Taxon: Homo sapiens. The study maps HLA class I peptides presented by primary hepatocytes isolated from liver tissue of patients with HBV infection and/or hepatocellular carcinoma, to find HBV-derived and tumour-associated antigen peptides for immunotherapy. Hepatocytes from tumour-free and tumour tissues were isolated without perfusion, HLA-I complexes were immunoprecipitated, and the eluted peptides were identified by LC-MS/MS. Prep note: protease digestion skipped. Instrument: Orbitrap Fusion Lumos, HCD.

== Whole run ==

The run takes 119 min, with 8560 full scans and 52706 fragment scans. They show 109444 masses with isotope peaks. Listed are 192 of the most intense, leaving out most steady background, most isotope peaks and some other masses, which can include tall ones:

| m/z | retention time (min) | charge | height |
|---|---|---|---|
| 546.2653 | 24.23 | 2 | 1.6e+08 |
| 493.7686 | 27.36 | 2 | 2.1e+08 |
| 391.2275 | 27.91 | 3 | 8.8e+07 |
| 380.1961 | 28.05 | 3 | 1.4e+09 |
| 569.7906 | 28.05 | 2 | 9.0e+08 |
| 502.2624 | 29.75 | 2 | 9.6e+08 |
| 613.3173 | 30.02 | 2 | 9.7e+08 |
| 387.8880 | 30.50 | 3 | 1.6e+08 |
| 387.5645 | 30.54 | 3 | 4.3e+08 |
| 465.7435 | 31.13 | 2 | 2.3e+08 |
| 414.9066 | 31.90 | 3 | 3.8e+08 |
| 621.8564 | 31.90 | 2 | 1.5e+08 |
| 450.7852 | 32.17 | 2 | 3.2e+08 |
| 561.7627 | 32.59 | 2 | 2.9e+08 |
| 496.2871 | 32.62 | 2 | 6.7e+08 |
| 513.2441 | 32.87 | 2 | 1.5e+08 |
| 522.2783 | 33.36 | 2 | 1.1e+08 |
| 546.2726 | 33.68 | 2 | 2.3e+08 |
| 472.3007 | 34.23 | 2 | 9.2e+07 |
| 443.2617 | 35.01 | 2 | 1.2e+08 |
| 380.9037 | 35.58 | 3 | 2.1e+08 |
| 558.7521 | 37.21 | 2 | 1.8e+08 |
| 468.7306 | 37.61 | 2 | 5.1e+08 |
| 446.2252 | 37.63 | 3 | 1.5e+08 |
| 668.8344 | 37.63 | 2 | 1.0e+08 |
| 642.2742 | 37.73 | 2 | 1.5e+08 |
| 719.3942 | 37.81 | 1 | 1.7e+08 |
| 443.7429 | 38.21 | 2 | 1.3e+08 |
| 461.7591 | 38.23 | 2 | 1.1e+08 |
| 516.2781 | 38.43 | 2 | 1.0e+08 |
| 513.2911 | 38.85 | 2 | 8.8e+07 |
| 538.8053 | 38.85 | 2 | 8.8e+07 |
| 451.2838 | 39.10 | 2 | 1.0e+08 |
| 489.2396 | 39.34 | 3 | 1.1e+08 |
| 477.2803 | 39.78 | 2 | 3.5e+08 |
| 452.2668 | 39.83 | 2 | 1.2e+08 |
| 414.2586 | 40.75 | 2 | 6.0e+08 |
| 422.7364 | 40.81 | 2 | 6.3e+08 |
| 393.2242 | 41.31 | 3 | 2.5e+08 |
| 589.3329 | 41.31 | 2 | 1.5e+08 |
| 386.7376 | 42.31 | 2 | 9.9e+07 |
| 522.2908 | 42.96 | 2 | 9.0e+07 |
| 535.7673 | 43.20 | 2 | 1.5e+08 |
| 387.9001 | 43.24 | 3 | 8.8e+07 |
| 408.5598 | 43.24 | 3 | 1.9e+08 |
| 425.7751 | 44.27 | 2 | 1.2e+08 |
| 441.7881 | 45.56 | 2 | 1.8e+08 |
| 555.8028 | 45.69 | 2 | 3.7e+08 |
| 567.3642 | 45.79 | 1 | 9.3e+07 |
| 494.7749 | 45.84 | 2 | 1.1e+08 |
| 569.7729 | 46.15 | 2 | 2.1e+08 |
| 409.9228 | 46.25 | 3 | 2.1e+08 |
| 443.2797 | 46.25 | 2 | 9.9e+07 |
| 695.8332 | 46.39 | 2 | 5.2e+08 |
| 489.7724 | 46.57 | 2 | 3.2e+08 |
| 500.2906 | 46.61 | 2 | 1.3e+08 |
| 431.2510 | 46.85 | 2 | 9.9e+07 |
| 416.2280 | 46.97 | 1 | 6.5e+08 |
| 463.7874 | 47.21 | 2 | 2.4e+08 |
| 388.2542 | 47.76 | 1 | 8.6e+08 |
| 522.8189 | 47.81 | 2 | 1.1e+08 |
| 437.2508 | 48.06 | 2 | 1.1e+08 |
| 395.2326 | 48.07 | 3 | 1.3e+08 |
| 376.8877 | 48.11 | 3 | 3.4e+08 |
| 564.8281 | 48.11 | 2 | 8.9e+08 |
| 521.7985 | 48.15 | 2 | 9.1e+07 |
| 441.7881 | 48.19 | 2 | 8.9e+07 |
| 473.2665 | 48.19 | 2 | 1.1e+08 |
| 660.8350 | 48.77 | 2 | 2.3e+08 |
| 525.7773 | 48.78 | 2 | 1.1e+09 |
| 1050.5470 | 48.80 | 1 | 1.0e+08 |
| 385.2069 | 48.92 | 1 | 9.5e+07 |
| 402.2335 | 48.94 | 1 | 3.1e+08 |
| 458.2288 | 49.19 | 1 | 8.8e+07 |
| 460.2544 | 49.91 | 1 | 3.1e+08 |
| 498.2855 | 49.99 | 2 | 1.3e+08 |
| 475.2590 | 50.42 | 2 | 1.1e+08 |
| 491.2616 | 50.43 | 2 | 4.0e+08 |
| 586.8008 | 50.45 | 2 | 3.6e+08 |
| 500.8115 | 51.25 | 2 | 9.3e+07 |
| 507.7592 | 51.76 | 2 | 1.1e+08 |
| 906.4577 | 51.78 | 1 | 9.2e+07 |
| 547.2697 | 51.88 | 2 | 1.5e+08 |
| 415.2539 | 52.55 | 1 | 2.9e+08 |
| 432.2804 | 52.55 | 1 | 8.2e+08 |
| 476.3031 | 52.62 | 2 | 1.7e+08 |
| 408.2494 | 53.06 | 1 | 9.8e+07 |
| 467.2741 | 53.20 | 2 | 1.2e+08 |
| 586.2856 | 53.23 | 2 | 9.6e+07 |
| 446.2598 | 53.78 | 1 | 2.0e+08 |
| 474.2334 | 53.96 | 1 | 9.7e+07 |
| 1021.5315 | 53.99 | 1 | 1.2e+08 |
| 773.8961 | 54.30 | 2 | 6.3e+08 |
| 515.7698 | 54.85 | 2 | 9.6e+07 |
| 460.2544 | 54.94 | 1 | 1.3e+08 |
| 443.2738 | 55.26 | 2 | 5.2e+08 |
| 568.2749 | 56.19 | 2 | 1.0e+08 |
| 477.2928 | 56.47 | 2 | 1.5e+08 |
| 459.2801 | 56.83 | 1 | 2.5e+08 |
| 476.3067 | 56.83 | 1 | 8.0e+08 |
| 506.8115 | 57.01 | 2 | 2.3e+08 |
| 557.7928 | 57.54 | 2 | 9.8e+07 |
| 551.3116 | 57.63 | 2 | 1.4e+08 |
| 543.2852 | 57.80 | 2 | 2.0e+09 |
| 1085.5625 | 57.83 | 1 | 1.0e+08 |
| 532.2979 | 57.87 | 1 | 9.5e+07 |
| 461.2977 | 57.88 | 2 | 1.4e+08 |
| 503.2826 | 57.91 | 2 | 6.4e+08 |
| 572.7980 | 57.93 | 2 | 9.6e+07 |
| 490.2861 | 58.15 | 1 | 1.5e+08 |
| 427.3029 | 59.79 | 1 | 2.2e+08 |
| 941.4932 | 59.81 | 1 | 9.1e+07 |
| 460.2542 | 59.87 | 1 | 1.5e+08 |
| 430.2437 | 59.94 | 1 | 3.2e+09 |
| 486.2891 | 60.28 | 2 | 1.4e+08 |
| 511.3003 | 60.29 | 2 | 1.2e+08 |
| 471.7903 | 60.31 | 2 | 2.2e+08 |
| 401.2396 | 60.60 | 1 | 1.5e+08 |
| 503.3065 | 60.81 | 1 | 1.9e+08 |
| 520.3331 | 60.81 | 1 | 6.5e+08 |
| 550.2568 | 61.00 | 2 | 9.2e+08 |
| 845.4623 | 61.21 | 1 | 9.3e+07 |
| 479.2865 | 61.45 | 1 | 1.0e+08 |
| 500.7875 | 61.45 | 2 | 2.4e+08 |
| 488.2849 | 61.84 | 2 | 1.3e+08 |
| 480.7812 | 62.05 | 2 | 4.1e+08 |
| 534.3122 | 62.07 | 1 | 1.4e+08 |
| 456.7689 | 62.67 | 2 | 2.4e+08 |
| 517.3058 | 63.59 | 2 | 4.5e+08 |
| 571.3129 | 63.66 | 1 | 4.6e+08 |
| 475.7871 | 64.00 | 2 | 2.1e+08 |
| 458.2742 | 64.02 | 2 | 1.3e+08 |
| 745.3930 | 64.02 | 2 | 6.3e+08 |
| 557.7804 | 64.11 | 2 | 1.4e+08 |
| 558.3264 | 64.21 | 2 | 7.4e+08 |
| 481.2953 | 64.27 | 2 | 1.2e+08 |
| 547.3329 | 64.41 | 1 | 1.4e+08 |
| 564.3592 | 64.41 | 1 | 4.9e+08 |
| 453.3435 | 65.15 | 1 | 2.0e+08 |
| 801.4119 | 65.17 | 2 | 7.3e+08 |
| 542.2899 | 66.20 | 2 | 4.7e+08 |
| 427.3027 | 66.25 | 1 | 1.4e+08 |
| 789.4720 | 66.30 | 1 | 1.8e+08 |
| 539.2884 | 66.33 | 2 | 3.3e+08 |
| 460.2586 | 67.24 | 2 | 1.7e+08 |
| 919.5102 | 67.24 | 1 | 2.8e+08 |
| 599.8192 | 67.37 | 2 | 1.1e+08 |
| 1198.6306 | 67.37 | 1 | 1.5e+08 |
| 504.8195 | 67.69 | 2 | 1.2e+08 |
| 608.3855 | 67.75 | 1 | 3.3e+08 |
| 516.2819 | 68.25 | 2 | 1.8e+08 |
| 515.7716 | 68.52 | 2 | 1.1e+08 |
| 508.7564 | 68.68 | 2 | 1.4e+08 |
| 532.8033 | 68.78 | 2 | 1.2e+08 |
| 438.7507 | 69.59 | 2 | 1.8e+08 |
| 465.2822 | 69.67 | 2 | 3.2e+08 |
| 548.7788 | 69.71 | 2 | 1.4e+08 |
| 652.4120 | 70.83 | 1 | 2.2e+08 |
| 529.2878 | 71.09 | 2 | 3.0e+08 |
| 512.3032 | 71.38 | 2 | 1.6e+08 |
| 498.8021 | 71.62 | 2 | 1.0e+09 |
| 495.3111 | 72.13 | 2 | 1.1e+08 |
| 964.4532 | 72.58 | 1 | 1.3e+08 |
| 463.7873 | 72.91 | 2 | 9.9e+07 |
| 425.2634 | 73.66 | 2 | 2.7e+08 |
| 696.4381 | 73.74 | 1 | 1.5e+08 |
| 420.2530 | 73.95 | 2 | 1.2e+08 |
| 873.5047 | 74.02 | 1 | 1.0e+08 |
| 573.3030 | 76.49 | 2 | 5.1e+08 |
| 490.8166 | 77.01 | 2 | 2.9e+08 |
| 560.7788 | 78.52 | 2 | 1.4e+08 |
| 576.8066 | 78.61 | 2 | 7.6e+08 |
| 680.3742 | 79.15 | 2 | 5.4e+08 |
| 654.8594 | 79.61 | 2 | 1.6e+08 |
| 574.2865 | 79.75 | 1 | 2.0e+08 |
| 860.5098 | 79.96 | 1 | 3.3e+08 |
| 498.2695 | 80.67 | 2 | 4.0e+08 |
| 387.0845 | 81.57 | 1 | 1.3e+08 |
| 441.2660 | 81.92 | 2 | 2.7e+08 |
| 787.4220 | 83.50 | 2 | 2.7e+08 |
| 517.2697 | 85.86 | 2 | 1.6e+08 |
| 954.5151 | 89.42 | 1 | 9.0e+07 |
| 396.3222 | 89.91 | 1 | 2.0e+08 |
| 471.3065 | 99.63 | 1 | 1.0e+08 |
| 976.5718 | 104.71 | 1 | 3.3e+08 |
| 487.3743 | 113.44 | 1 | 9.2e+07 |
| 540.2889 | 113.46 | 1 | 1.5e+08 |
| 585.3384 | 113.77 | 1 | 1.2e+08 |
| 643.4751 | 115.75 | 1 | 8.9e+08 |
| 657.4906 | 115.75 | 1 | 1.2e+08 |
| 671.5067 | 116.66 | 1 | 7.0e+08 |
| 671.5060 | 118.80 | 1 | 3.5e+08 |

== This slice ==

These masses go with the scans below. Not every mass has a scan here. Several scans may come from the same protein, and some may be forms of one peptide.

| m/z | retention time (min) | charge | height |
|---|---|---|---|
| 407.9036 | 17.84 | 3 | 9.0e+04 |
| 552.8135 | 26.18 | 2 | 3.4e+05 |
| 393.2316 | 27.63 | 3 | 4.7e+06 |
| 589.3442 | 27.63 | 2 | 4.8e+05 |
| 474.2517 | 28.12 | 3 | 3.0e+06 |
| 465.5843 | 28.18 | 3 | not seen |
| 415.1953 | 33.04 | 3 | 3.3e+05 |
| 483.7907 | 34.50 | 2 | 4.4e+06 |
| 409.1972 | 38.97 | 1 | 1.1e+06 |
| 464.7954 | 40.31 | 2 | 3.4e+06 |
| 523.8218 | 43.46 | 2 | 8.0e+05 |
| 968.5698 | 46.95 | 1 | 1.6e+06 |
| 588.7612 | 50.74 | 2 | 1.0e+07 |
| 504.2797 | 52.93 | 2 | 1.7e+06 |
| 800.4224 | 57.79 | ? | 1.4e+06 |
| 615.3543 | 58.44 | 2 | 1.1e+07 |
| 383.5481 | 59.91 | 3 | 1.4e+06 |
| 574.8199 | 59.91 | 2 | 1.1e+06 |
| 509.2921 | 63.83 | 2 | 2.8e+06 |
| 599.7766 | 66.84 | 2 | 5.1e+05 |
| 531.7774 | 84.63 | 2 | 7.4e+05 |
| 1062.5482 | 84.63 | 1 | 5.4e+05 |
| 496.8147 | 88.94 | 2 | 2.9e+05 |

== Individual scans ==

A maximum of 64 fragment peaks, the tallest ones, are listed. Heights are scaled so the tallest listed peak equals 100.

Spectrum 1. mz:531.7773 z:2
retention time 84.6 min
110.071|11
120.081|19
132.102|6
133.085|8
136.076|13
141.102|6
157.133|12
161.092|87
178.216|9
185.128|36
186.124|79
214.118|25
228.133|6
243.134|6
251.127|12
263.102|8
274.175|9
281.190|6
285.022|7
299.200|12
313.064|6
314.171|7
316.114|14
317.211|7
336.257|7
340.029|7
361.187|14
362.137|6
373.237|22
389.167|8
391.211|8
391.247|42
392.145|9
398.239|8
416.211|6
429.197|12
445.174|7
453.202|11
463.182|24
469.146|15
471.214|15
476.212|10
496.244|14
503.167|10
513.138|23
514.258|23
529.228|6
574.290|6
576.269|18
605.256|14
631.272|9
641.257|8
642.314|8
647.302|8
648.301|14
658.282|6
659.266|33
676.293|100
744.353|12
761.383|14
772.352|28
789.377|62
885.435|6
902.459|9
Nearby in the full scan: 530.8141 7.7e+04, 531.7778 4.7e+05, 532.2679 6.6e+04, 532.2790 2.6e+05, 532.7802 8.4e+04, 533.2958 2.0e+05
Peptide: NVFDEAILAA
Estimated probability: 0.99
From: Cell division control protein 42 homolog (CDC42, P60953)
Annotation: imm(F) = 120.081, internal AI-CO = 157.133, y2 = 161.092, internal AI = 185.128, a2 = 186.124, b2 = 214.118, internal FD = 263.102, y3 = 274.175, internal EAI = 314.171, internal DEA = 316.114, b3 = 361.187, internal FDE = 392.145, internal DEAI = 429.197, internal FDEA = 463.182, b4 = 476.212, b5 = 605.256, a6 = 648.301, b6-H2O = 658.282, b6-NH3 = 659.266, b6 = 676.293, a7 = 761.383, b7-NH3 = 772.352, b7 = 789.377, b8-NH3 = 885.435, b8 = 902.459

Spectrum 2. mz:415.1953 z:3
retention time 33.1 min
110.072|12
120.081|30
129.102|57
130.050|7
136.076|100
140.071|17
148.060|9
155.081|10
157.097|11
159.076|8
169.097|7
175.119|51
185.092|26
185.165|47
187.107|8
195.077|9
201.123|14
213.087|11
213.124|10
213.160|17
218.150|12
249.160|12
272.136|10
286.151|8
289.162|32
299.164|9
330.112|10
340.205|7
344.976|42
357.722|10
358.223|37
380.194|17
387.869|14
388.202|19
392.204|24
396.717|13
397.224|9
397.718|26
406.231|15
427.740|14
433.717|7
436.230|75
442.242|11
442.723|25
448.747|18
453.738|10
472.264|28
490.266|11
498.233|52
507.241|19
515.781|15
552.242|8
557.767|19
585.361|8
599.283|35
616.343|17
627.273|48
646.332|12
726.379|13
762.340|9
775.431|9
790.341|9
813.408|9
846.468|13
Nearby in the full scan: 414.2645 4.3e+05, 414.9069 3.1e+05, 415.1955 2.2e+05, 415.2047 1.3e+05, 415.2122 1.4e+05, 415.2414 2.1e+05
Peptide: ETEREYFNR
Estimated probability: 0.99
From: E3 ubiquitin-protein ligase RBBP6 (RBBP6, Q7Z6E9)
Annotation: imm(F) = 120.081, imm(Y) = 136.076, y1 = 175.119, b2-H2O = 213.087, y2-NH3 = 272.136, internal ER = 286.151, y2 = 289.162, y6-H2O++ = 433.717, y3 = 436.230, y6++ = 442.723, b4-H2O = 498.233, y7++ = 507.241, y8++ = 557.767, b5-H2O = 627.273, b6-H2O = 790.341

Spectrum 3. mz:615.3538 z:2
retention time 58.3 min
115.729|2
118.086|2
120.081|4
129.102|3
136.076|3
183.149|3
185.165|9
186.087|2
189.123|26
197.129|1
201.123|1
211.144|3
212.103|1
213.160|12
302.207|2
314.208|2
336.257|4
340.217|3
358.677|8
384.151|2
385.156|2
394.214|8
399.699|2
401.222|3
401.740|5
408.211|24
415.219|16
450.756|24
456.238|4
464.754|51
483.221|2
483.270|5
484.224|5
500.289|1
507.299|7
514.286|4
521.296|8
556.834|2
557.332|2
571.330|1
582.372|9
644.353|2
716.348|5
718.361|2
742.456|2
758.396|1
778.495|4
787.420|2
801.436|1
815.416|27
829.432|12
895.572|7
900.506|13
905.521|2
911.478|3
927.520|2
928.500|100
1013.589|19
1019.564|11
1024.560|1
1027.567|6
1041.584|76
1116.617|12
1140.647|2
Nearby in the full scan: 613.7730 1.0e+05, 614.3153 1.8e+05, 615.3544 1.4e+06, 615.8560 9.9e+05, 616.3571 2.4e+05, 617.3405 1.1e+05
Peptide: IPNYRNAVIVA
Estimated probability: 0.99
From: Phosphoribosyl pyrophosphate synthase-associated protein 1 (PRPSAP1, Q14558)
Annotation: imm(Y) = 136.076, a2 = 183.149, internal VI-CO = 185.165, internal NA = 186.087, y2 = 189.123, b2 = 211.144, internal PN = 212.103, internal VI = 213.160, y3 = 302.207, b7++ = 415.219, b8-NH3++ = 456.238, b8++ = 464.754, b9++ = 521.296, b5 = 644.353, internal PNYRNA = 716.348, y7 = 742.456, b6 = 758.396, a7 = 801.436, b7 = 829.432, a8 = 900.506, y8 = 905.521, b8-NH3 = 911.478, b8 = 928.500, a9 = 1013.589, y9 = 1019.564, b9-NH3 = 1024.560, b9 = 1041.584, y10 = 1116.617, b10 = 1140.647

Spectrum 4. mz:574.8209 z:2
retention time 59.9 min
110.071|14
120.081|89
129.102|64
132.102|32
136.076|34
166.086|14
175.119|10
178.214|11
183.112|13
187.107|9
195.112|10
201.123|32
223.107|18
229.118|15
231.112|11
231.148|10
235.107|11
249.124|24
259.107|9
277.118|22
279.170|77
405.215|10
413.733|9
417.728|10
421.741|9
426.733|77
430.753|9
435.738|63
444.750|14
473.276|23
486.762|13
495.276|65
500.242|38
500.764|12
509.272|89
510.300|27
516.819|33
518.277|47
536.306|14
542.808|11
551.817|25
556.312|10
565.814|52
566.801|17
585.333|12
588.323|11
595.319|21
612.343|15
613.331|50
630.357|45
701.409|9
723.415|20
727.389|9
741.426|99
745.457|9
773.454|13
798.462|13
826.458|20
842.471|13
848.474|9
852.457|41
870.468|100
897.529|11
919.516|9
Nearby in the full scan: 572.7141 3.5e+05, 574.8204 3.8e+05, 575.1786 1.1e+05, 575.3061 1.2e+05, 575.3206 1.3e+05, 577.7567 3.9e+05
Peptide: EVRDIKEFL
Estimated probability: 0.99
From: Peptide chain release factor 1, mitochondrial (MTRF1, O75570)
Annotation: imm(F) = 120.081, y1 = 132.102, a2 = 201.123, b2 = 229.118, internal EF-CO = 249.124, internal EF-H2O = 259.107, internal EF = 277.118, y2 = 279.170, internal KEF = 405.215, b7-H2O++ = 426.733, b7++ = 435.738, b4 = 500.242, b8-NH3++ = 500.764, b8++ = 509.272, y8++ = 510.300, y4 = 536.306, prec-H2O++ = 565.814, a5 = 585.333, b5-H2O = 595.319, b5 = 613.331, b6-H2O = 723.415, b6 = 741.426, a7 = 842.471, b7-H2O = 852.457, b7 = 870.468

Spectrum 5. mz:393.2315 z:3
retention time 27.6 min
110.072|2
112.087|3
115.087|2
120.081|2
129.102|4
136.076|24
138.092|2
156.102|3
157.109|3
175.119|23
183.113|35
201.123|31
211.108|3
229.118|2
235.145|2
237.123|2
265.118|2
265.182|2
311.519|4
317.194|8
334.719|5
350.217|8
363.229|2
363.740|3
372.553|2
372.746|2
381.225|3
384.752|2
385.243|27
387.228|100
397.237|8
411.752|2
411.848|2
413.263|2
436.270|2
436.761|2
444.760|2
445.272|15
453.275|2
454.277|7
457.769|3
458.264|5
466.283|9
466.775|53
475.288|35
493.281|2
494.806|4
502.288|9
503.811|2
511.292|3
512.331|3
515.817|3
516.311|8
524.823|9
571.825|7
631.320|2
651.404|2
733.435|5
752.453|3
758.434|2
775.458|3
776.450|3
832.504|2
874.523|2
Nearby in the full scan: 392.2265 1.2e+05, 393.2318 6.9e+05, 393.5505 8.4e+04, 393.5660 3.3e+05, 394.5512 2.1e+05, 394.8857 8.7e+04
Peptide: EVYTRVVRR
Estimated probability: 0.99
From: Guanine deaminase (GDA, Q9Y2T3)
Annotation: imm(R-NH3) = 112.087, imm(Y) = 136.076, y1-H2O = 157.109, y1 = 175.119, a2 = 201.123, b2-H2O = 211.108, b2 = 229.118, internal YT-CO = 237.123, internal YT = 265.118, y4++ = 265.182, y7+++ = 317.194, y5-NH3++ = 334.719, y8+++ = 350.217, y6-H2O++ = 384.752, y6-NH3++ = 385.243, prec-H2O+++ = 387.228, y3-NH3 = 413.263, y7-H2O++ = 466.283, y7-NH3++ = 466.775, y7++ = 475.288, b8-H2O++ = 493.281, b8++ = 502.288, y4-NH3 = 512.331, y8-H2O++ = 515.817, y8-NH3++ = 516.311, y8++ = 524.823, b5-H2O = 631.320

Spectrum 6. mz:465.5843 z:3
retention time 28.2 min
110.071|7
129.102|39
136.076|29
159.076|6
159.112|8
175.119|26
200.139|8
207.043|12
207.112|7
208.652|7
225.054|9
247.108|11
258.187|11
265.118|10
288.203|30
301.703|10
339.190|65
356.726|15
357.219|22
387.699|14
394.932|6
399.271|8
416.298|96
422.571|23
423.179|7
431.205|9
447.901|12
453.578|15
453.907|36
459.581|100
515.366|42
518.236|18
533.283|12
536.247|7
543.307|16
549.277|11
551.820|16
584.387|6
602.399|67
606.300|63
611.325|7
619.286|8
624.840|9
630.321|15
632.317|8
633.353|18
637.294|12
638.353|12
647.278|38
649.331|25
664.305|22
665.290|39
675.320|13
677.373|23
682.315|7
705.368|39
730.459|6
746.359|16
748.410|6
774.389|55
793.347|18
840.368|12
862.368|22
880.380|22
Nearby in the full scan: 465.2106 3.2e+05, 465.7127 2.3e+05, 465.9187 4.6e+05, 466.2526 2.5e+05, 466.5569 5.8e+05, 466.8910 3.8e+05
Peptide: EYRSEQSVKLR
Estimated probability: 0.99
From: Protein zer-1 homolog (ZER1, Q7Z7L7)
Annotation: imm(Y) = 136.076, y1 = 175.119, y3-NH3++ = 200.139, y3++ = 208.652, y4++ = 258.187, a2 = 265.118, y2 = 288.203, y5++ = 301.703, y6-H2O++ = 356.726, y6-NH3++ = 357.219, y3-NH3 = 399.271, y3 = 416.298, y10+++ = 422.571, b3-H2O = 431.205, prec-H2O+++ = 459.581, y4 = 515.366, b4-H2O = 518.236, b4 = 536.247, y9-NH3++ = 543.307, y9++ = 551.820, y5-H2O = 584.387, y5 = 602.399, y10-NH3++ = 624.840, y10++ = 633.353, a5 = 637.294, b5-H2O = 647.278, b5 = 665.290, y6 = 730.459, b6 = 793.347, b7-H2O = 862.368, b7 = 880.380

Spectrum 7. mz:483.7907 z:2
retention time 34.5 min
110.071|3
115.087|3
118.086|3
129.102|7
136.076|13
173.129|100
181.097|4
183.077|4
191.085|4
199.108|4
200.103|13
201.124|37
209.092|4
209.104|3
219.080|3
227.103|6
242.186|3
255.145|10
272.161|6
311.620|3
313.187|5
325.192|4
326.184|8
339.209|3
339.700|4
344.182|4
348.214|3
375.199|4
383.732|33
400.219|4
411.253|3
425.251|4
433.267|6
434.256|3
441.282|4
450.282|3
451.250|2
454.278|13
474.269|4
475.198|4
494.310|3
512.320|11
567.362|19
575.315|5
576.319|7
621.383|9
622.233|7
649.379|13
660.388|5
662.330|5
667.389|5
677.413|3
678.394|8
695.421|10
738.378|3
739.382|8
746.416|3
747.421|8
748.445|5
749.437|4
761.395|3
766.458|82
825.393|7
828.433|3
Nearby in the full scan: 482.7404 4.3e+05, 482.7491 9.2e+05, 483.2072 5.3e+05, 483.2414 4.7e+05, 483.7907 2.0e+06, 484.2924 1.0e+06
Peptide: TVAQIKAHV
Estimated probability: 0.99
From: Ubiquitin-like FUBI-ribosomal protein eS30 fusion protein (FAU, P62861)
Annotation: imm(H) = 110.071, y1 = 118.086, a2 = 173.129, internal AQ = 200.103, b2 = 201.124, internal AH = 209.104, internal IK = 242.186, y2 = 255.145, b3 = 272.161, internal AQI = 313.187, y3 = 326.184, y6-NH3++ = 339.700, y6++ = 348.214, y7++ = 383.732, b4 = 400.219, b8++ = 425.251, y8++ = 433.267, internal AQIK = 441.282, internal IKAH = 450.282, y4 = 454.278, y5 = 567.362, y6-NH3 = 678.394, y6 = 695.421, y7-NH3 = 749.437, y7 = 766.458

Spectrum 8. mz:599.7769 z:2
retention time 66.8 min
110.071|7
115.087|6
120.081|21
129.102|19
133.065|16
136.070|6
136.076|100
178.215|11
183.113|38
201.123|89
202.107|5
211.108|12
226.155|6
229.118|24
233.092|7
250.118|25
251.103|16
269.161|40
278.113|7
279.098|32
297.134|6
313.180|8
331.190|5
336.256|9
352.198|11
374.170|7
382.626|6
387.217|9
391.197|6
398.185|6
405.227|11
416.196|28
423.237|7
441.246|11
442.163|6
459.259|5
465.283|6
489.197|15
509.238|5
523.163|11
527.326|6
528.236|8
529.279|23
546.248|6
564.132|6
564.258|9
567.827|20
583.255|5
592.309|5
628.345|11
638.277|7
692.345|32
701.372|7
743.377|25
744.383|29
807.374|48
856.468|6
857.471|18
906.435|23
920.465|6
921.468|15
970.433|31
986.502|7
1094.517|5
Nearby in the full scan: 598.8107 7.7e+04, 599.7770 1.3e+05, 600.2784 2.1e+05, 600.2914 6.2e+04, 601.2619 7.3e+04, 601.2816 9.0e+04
Peptide: EVYDYIM[Oxidation]HI
Estimated probability: 0.99
From: Calcitonin gene-related peptide type 1 receptor (CALCRL, Q16602)
Annotation: imm(H) = 110.071, imm(Y) = 136.076, a2 = 201.123, b2-H2O = 211.108, b2 = 229.118, internal YD-CO = 251.103, y2 = 269.161, internal YD = 279.098, y3-CH4SO = 352.198, b3-H2O = 374.170, y3-H2O = 398.185, y3 = 416.196, internal YDY = 442.163, y4-CH4SO = 465.283, b4-H2O = 489.197, y4 = 529.279, y5-CH4SO = 628.345, y5 = 692.345, y6-CH4SO = 743.377, y6 = 807.374, y7-CH4SO = 906.435, y7 = 970.433

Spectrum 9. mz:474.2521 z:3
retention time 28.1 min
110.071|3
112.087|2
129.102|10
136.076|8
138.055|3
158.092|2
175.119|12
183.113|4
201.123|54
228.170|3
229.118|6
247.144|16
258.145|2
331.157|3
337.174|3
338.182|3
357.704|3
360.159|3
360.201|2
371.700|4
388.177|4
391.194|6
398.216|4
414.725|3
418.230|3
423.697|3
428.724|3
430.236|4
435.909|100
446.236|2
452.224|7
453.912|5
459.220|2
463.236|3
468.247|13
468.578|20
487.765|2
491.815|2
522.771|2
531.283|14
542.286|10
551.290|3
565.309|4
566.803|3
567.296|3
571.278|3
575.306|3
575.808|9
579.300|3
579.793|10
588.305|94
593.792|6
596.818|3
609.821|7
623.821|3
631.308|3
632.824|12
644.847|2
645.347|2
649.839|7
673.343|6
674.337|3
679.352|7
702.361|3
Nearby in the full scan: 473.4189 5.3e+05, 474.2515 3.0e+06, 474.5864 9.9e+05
Peptide: DINSRRNINYR
Estimated probability: 0.99
From: Protein zer-1 homolog (ZER1, Q7Z7L7)
Annotation: imm(R-NH3) = 112.087, imm(Y) = 136.076, y1-NH3 = 158.092, y1 = 175.119, a2 = 201.123, b2 = 229.118, y2 = 338.182, y8+++ = 360.201, b6++ = 371.700, y9+++ = 398.216, y6++ = 418.230, b7++ = 428.724, y10+++ = 435.909, y3 = 452.224, prec-H2O+++ = 468.247, prec-NH3+++ = 468.578, y7-NH3++ = 487.765, y8-NH3++ = 531.283, b9++ = 542.286, y4 = 565.309, y9-NH3++ = 588.305, y9++ = 596.818, b10++ = 623.821, y10-NH3++ = 644.847, y10-NH3++ isotope = 645.347, y5 = 679.352

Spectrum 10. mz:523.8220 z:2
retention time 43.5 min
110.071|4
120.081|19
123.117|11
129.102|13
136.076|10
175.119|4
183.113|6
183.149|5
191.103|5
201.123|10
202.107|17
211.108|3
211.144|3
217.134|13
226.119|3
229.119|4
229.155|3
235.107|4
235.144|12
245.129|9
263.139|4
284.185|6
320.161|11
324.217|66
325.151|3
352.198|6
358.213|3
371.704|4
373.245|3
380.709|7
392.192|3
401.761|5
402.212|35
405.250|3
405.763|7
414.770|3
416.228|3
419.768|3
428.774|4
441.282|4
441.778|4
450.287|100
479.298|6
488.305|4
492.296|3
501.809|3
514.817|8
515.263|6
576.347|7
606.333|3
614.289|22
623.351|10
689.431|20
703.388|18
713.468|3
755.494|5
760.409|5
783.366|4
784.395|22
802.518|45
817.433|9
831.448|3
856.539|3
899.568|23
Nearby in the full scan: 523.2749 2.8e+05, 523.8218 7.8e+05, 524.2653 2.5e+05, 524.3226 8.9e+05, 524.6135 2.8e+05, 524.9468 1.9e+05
Peptide: FPLIRKTTA
Estimated probability: 0.99
From: Tubulin-specific chaperone D (TBCD, Q9BTW9)
Annotation: imm(F) = 120.081, internal PL-CO = 183.149, y2 = 191.103, internal PL = 211.144, a2 = 217.134, b2 = 245.129, b3 = 358.213, y7++ = 401.761, b7-H2O++ = 419.768, b7++ = 428.774, y8-H2O++ = 441.282, y8-NH3++ = 441.778, y8++ = 450.287, b8++ = 479.298, prec-H2O++ = 514.817, y5 = 576.347, y6 = 689.431, b6 = 755.494, y7 = 802.518, b7 = 856.539, y8 = 899.568

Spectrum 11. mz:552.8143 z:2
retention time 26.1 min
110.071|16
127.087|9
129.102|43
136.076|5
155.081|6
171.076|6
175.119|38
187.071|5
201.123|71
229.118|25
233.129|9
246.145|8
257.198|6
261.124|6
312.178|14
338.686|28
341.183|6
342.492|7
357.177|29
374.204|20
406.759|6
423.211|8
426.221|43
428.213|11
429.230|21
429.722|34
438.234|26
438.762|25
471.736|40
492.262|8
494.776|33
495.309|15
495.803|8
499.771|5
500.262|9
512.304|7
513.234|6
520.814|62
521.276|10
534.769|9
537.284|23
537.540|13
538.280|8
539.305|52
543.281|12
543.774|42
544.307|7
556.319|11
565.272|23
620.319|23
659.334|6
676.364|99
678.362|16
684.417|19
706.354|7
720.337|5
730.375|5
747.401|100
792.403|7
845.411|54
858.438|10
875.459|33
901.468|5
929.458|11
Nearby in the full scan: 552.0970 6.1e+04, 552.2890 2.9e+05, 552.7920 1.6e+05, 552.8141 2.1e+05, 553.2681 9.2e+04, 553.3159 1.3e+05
Peptide: DLKKQIM[Oxidation]GR
Estimated probability: 0.98
From: E3 ubiquitin-protein ligase RBBP6 (RBBP6, Q7Z6E9)
Annotation: y1 = 175.119, a2 = 201.123, b2 = 229.118, y7-CH4SO++ = 406.759, y7++ = 438.762, y4 = 492.262, y8++ = 495.309, prec-CH4SO++ = 520.814, prec-NH3++ = 544.307, y5-CH4SO = 556.319, y5 = 620.319, y6-CH4SO = 684.417
Likely also present: DLQAHINHR (2+, m/z 552.29): y2 = 312.178, b3 = 357.177, y3 = 426.221, b4 = 428.213, y4 = 539.305, b5 = 565.272, y5 = 676.364, b6 = 678.362, y6 = 747.401, b7 = 792.403, y7 = 875.459, b8 = 929.458

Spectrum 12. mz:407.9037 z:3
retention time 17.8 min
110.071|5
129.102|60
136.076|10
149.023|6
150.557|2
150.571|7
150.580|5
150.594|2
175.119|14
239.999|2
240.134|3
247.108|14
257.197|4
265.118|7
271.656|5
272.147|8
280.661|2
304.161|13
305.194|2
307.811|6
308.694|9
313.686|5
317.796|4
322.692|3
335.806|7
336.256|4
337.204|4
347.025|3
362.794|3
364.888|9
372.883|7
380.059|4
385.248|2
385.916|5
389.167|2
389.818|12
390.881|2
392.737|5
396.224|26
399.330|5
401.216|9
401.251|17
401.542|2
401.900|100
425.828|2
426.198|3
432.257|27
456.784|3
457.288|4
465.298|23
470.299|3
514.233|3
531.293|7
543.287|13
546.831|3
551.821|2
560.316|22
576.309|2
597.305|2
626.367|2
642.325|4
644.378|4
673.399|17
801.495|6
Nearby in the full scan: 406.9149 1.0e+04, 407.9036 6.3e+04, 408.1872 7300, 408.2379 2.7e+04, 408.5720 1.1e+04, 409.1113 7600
Peptide: EYKKIQKER
Estimated probability: 0.99
From: E3 ubiquitin-protein ligase RBBP6 (RBBP6, Q7Z6E9)
Annotation: imm(Y) = 136.076, y1 = 175.119, internal KK = 257.197, a2 = 265.118, y4-H2O++ = 271.656, y4-NH3++ = 272.147, y4++ = 280.661, y2 = 304.161, b5-H2O++ = 322.692, y5++ = 337.204, y8+++ = 364.888, y6-NH3++ = 392.737, y6++ = 401.251, prec-H2O+++ = 401.900, y3 = 432.257, y7-NH3++ = 456.784, y7++ = 465.298, b4-H2O = 531.293, y4-NH3 = 543.287, y8++ = 546.831, y4 = 560.316, b5-H2O = 644.378, y5 = 673.399, y6 = 801.495

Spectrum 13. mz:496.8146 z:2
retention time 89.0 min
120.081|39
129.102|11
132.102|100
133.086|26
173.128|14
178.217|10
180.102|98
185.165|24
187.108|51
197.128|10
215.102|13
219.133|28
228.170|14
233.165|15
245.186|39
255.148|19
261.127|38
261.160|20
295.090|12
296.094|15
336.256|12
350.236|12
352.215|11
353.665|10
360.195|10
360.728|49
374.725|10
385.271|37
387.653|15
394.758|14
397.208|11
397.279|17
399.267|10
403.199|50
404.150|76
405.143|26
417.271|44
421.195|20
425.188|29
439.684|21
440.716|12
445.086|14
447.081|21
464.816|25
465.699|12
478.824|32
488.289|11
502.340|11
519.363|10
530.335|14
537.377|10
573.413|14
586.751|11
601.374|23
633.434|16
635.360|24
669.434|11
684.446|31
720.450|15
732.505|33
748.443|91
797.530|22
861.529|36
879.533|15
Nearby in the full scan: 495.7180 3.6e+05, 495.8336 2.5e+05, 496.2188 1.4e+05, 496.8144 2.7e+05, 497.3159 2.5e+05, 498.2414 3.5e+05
Peptide: LM[Oxidation]VKIFLI
Estimated probability: 0.99
From: Syntaxin-5 (STX5, Q13190)
Annotation: imm(F) = 120.081, y1 = 132.102, b2-CH4SO = 197.128, y2 = 245.186, b2 = 261.127, b3 = 360.195, b6++ = 374.725, prec-CH4SO++ = 464.816, b4 = 488.289, internal KIFL = 502.340, b5-CH4SO = 537.377, b5 = 601.374, y5 = 633.434, b6-CH4SO = 684.446, a6 = 720.450, y6 = 732.505, b6 = 748.443, b7-CH4SO = 797.530, b7 = 861.529, y7 = 879.533

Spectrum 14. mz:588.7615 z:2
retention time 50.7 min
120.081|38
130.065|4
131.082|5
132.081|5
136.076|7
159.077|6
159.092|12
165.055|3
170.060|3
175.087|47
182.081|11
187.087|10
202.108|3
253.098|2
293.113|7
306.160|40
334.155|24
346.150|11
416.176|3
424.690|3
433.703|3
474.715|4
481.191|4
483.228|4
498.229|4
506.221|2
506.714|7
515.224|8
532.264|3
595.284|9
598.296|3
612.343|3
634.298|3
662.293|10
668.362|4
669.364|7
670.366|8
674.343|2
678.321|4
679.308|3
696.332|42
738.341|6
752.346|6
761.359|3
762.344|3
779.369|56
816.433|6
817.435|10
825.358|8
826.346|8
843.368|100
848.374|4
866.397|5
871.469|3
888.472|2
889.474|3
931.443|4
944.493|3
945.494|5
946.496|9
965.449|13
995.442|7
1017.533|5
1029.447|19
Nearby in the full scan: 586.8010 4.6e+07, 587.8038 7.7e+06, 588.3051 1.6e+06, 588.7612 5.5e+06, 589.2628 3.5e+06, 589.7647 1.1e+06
Peptide: FWM[Oxidation]TRQEY
Estimated probability: 0.99
From: Actin-related protein 2 (ACTR2, P61160)
Annotation: imm(F) = 120.081, imm(Y) = 136.076, imm(W) = 159.092, y1 = 182.081, y2-H2O = 293.113, a2 = 306.160, b2 = 334.155, b6++ = 433.703, b3 = 481.191, y7-CH4SO++ = 483.228, b7++ = 498.229, y7-H2O++ = 506.221, y7-NH3++ = 506.714, y7++ = 515.224, y4 = 595.284, b5-CH4SO = 674.343, y5-H2O = 678.321, y5-NH3 = 679.308, y5 = 696.332, b5 = 738.341, y6-CH4SO = 779.369, y6-H2O = 825.358, y6-NH3 = 826.346, y6 = 843.368, b6 = 866.397, b7-CH4SO = 931.443, y7-CH4SO = 965.449, b7 = 995.442, y7 = 1029.447

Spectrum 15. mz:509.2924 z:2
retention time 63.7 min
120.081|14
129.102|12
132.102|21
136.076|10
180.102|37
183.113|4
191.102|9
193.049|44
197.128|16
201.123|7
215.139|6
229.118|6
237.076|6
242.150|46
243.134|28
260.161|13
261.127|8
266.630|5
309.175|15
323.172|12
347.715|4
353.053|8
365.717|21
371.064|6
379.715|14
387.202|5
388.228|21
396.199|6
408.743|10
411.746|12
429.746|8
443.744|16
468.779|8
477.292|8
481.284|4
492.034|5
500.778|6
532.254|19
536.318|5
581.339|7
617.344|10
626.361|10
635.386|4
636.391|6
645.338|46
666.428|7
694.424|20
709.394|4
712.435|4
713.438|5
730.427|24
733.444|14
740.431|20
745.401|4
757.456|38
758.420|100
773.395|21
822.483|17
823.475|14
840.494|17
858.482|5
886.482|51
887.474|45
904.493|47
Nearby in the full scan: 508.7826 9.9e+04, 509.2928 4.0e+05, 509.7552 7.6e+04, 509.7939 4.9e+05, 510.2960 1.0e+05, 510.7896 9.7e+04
Peptide: IM[Oxidation]DRILQI
Estimated probability: 0.99
From: Tubulin-specific chaperone D (TBCD, Q9BTW9)
Annotation: y1 = 132.102, b2-CH4SO = 197.128, y2-H2O = 242.150, y2-NH3 = 243.134, y2 = 260.161, b2 = 261.127, b4++ = 266.630, b5++ = 323.172, b6++ = 379.715, b7++ = 443.744, prec-CH4SO++ = 477.292, prec-NH3++ = 500.778, b4 = 532.254, b5-CH4SO = 581.339, a5 = 617.344, b5 = 645.338, b6-CH4SO = 694.424, a6 = 730.427, y6-NH3 = 740.431, y6 = 757.456, b6 = 758.420, b7-CH4SO = 822.483, y7-CH4SO = 840.494, a7 = 858.482, b7 = 886.482, y7 = 904.493

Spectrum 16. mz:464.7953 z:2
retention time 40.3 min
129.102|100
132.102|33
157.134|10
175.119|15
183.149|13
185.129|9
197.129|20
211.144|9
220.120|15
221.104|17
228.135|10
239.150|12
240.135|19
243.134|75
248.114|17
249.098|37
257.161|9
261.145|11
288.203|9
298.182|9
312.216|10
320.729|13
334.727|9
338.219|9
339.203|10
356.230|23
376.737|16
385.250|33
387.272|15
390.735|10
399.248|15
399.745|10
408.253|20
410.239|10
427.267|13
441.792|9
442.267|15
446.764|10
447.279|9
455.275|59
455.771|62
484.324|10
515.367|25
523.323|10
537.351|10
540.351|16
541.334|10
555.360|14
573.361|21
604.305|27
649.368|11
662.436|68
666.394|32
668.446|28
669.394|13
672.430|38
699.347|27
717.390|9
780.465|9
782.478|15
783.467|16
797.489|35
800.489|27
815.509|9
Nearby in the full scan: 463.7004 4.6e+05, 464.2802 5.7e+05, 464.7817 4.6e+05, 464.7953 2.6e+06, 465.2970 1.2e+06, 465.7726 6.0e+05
Peptide: KQVKALEI
Estimated probability: 0.99
From: A-kinase anchor protein 9 (AKAP9, Q99996)
Annotation: y1 = 132.102, b2-H2O = 239.150, b2-NH3 = 240.135, y2-H2O = 243.134, b2 = 257.161, y2 = 261.145, b6++ = 334.727, b3-H2O = 338.219, b3-NH3 = 339.203, b3 = 356.230, b7-NH3++ = 390.735, b7++ = 399.248, internal QVKA = 427.267, internal KALE = 442.267, b4 = 484.324, b5-H2O = 537.351, b5 = 555.360, y5 = 573.361, b6 = 668.446, y6 = 672.430, b7-NH3 = 780.465, y7-H2O = 782.478, y7-NH3 = 783.467, b7 = 797.489, y7 = 800.489

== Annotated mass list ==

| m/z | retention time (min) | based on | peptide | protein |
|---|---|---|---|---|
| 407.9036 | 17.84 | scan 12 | EYKKIQKER | RBBP6 |
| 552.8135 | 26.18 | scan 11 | DLKKQIM[Oxidation]GR | RBBP6 |
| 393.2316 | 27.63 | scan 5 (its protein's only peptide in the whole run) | EVYTRVVRR | GDA (rests on one peptide) |
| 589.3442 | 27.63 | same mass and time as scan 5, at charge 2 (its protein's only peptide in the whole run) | EVYTRVVRR | GDA (rests on one peptide) |
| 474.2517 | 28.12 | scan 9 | DINSRRNINYR | ZER1 |
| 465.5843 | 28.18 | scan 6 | EYRSEQSVKLR | ZER1 |
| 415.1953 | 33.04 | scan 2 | ETEREYFNR | RBBP6 |
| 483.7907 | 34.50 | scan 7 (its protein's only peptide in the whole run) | TVAQIKAHV | FAU (rests on one peptide) |
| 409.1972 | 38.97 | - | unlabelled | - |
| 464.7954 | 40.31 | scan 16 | KQVKALEI | AKAP9 |
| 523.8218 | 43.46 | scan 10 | FPLIRKTTA | TBCD |
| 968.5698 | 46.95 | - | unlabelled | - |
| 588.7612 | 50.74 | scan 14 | FWM[Oxidation]TRQEY | ACTR2 |
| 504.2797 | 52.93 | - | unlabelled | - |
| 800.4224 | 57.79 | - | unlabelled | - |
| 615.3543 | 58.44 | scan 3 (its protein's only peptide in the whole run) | IPNYRNAVIVA | PRPSAP1 (rests on one peptide) |
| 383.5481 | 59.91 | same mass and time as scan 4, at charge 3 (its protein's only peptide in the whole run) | EVRDIKEFL | MTRF1 (rests on one peptide) |
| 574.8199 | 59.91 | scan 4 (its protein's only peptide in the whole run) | EVRDIKEFL | MTRF1 (rests on one peptide) |
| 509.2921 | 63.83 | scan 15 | IM[Oxidation]DRILQI | TBCD |
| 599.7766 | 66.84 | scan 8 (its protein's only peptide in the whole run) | EVYDYIM[Oxidation]HI | CALCRL (rests on one peptide) |
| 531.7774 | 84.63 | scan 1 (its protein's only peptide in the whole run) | NVFDEAILAA | CDC42 (rests on one peptide) |
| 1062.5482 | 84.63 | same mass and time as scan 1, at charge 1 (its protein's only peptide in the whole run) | NVFDEAILAA | CDC42 (rests on one peptide) |
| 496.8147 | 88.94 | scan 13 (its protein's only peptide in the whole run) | LM[Oxidation]VKIFLI | STX5 (rests on one peptide) |

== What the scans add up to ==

- Scans 2, 11 and 12: 3 peptides of E3 ubiquitin-protein ligase RBBP6 (RBBP6, Q7Z6E9). These scans cover residues 28-36, 671-679 and 790-798 of its 1792 residues.
- Scans 6 and 9: 2 peptides of Protein zer-1 homolog (ZER1, Q7Z7L7). These scans cover residues 425-435 and 671-681 of its 766 residues.
- Scans 10 and 15: 2 peptides of Tubulin-specific chaperone D (TBCD, Q9BTW9). These scans cover residues 185-192 and 1121-1129 of its 1192 residues.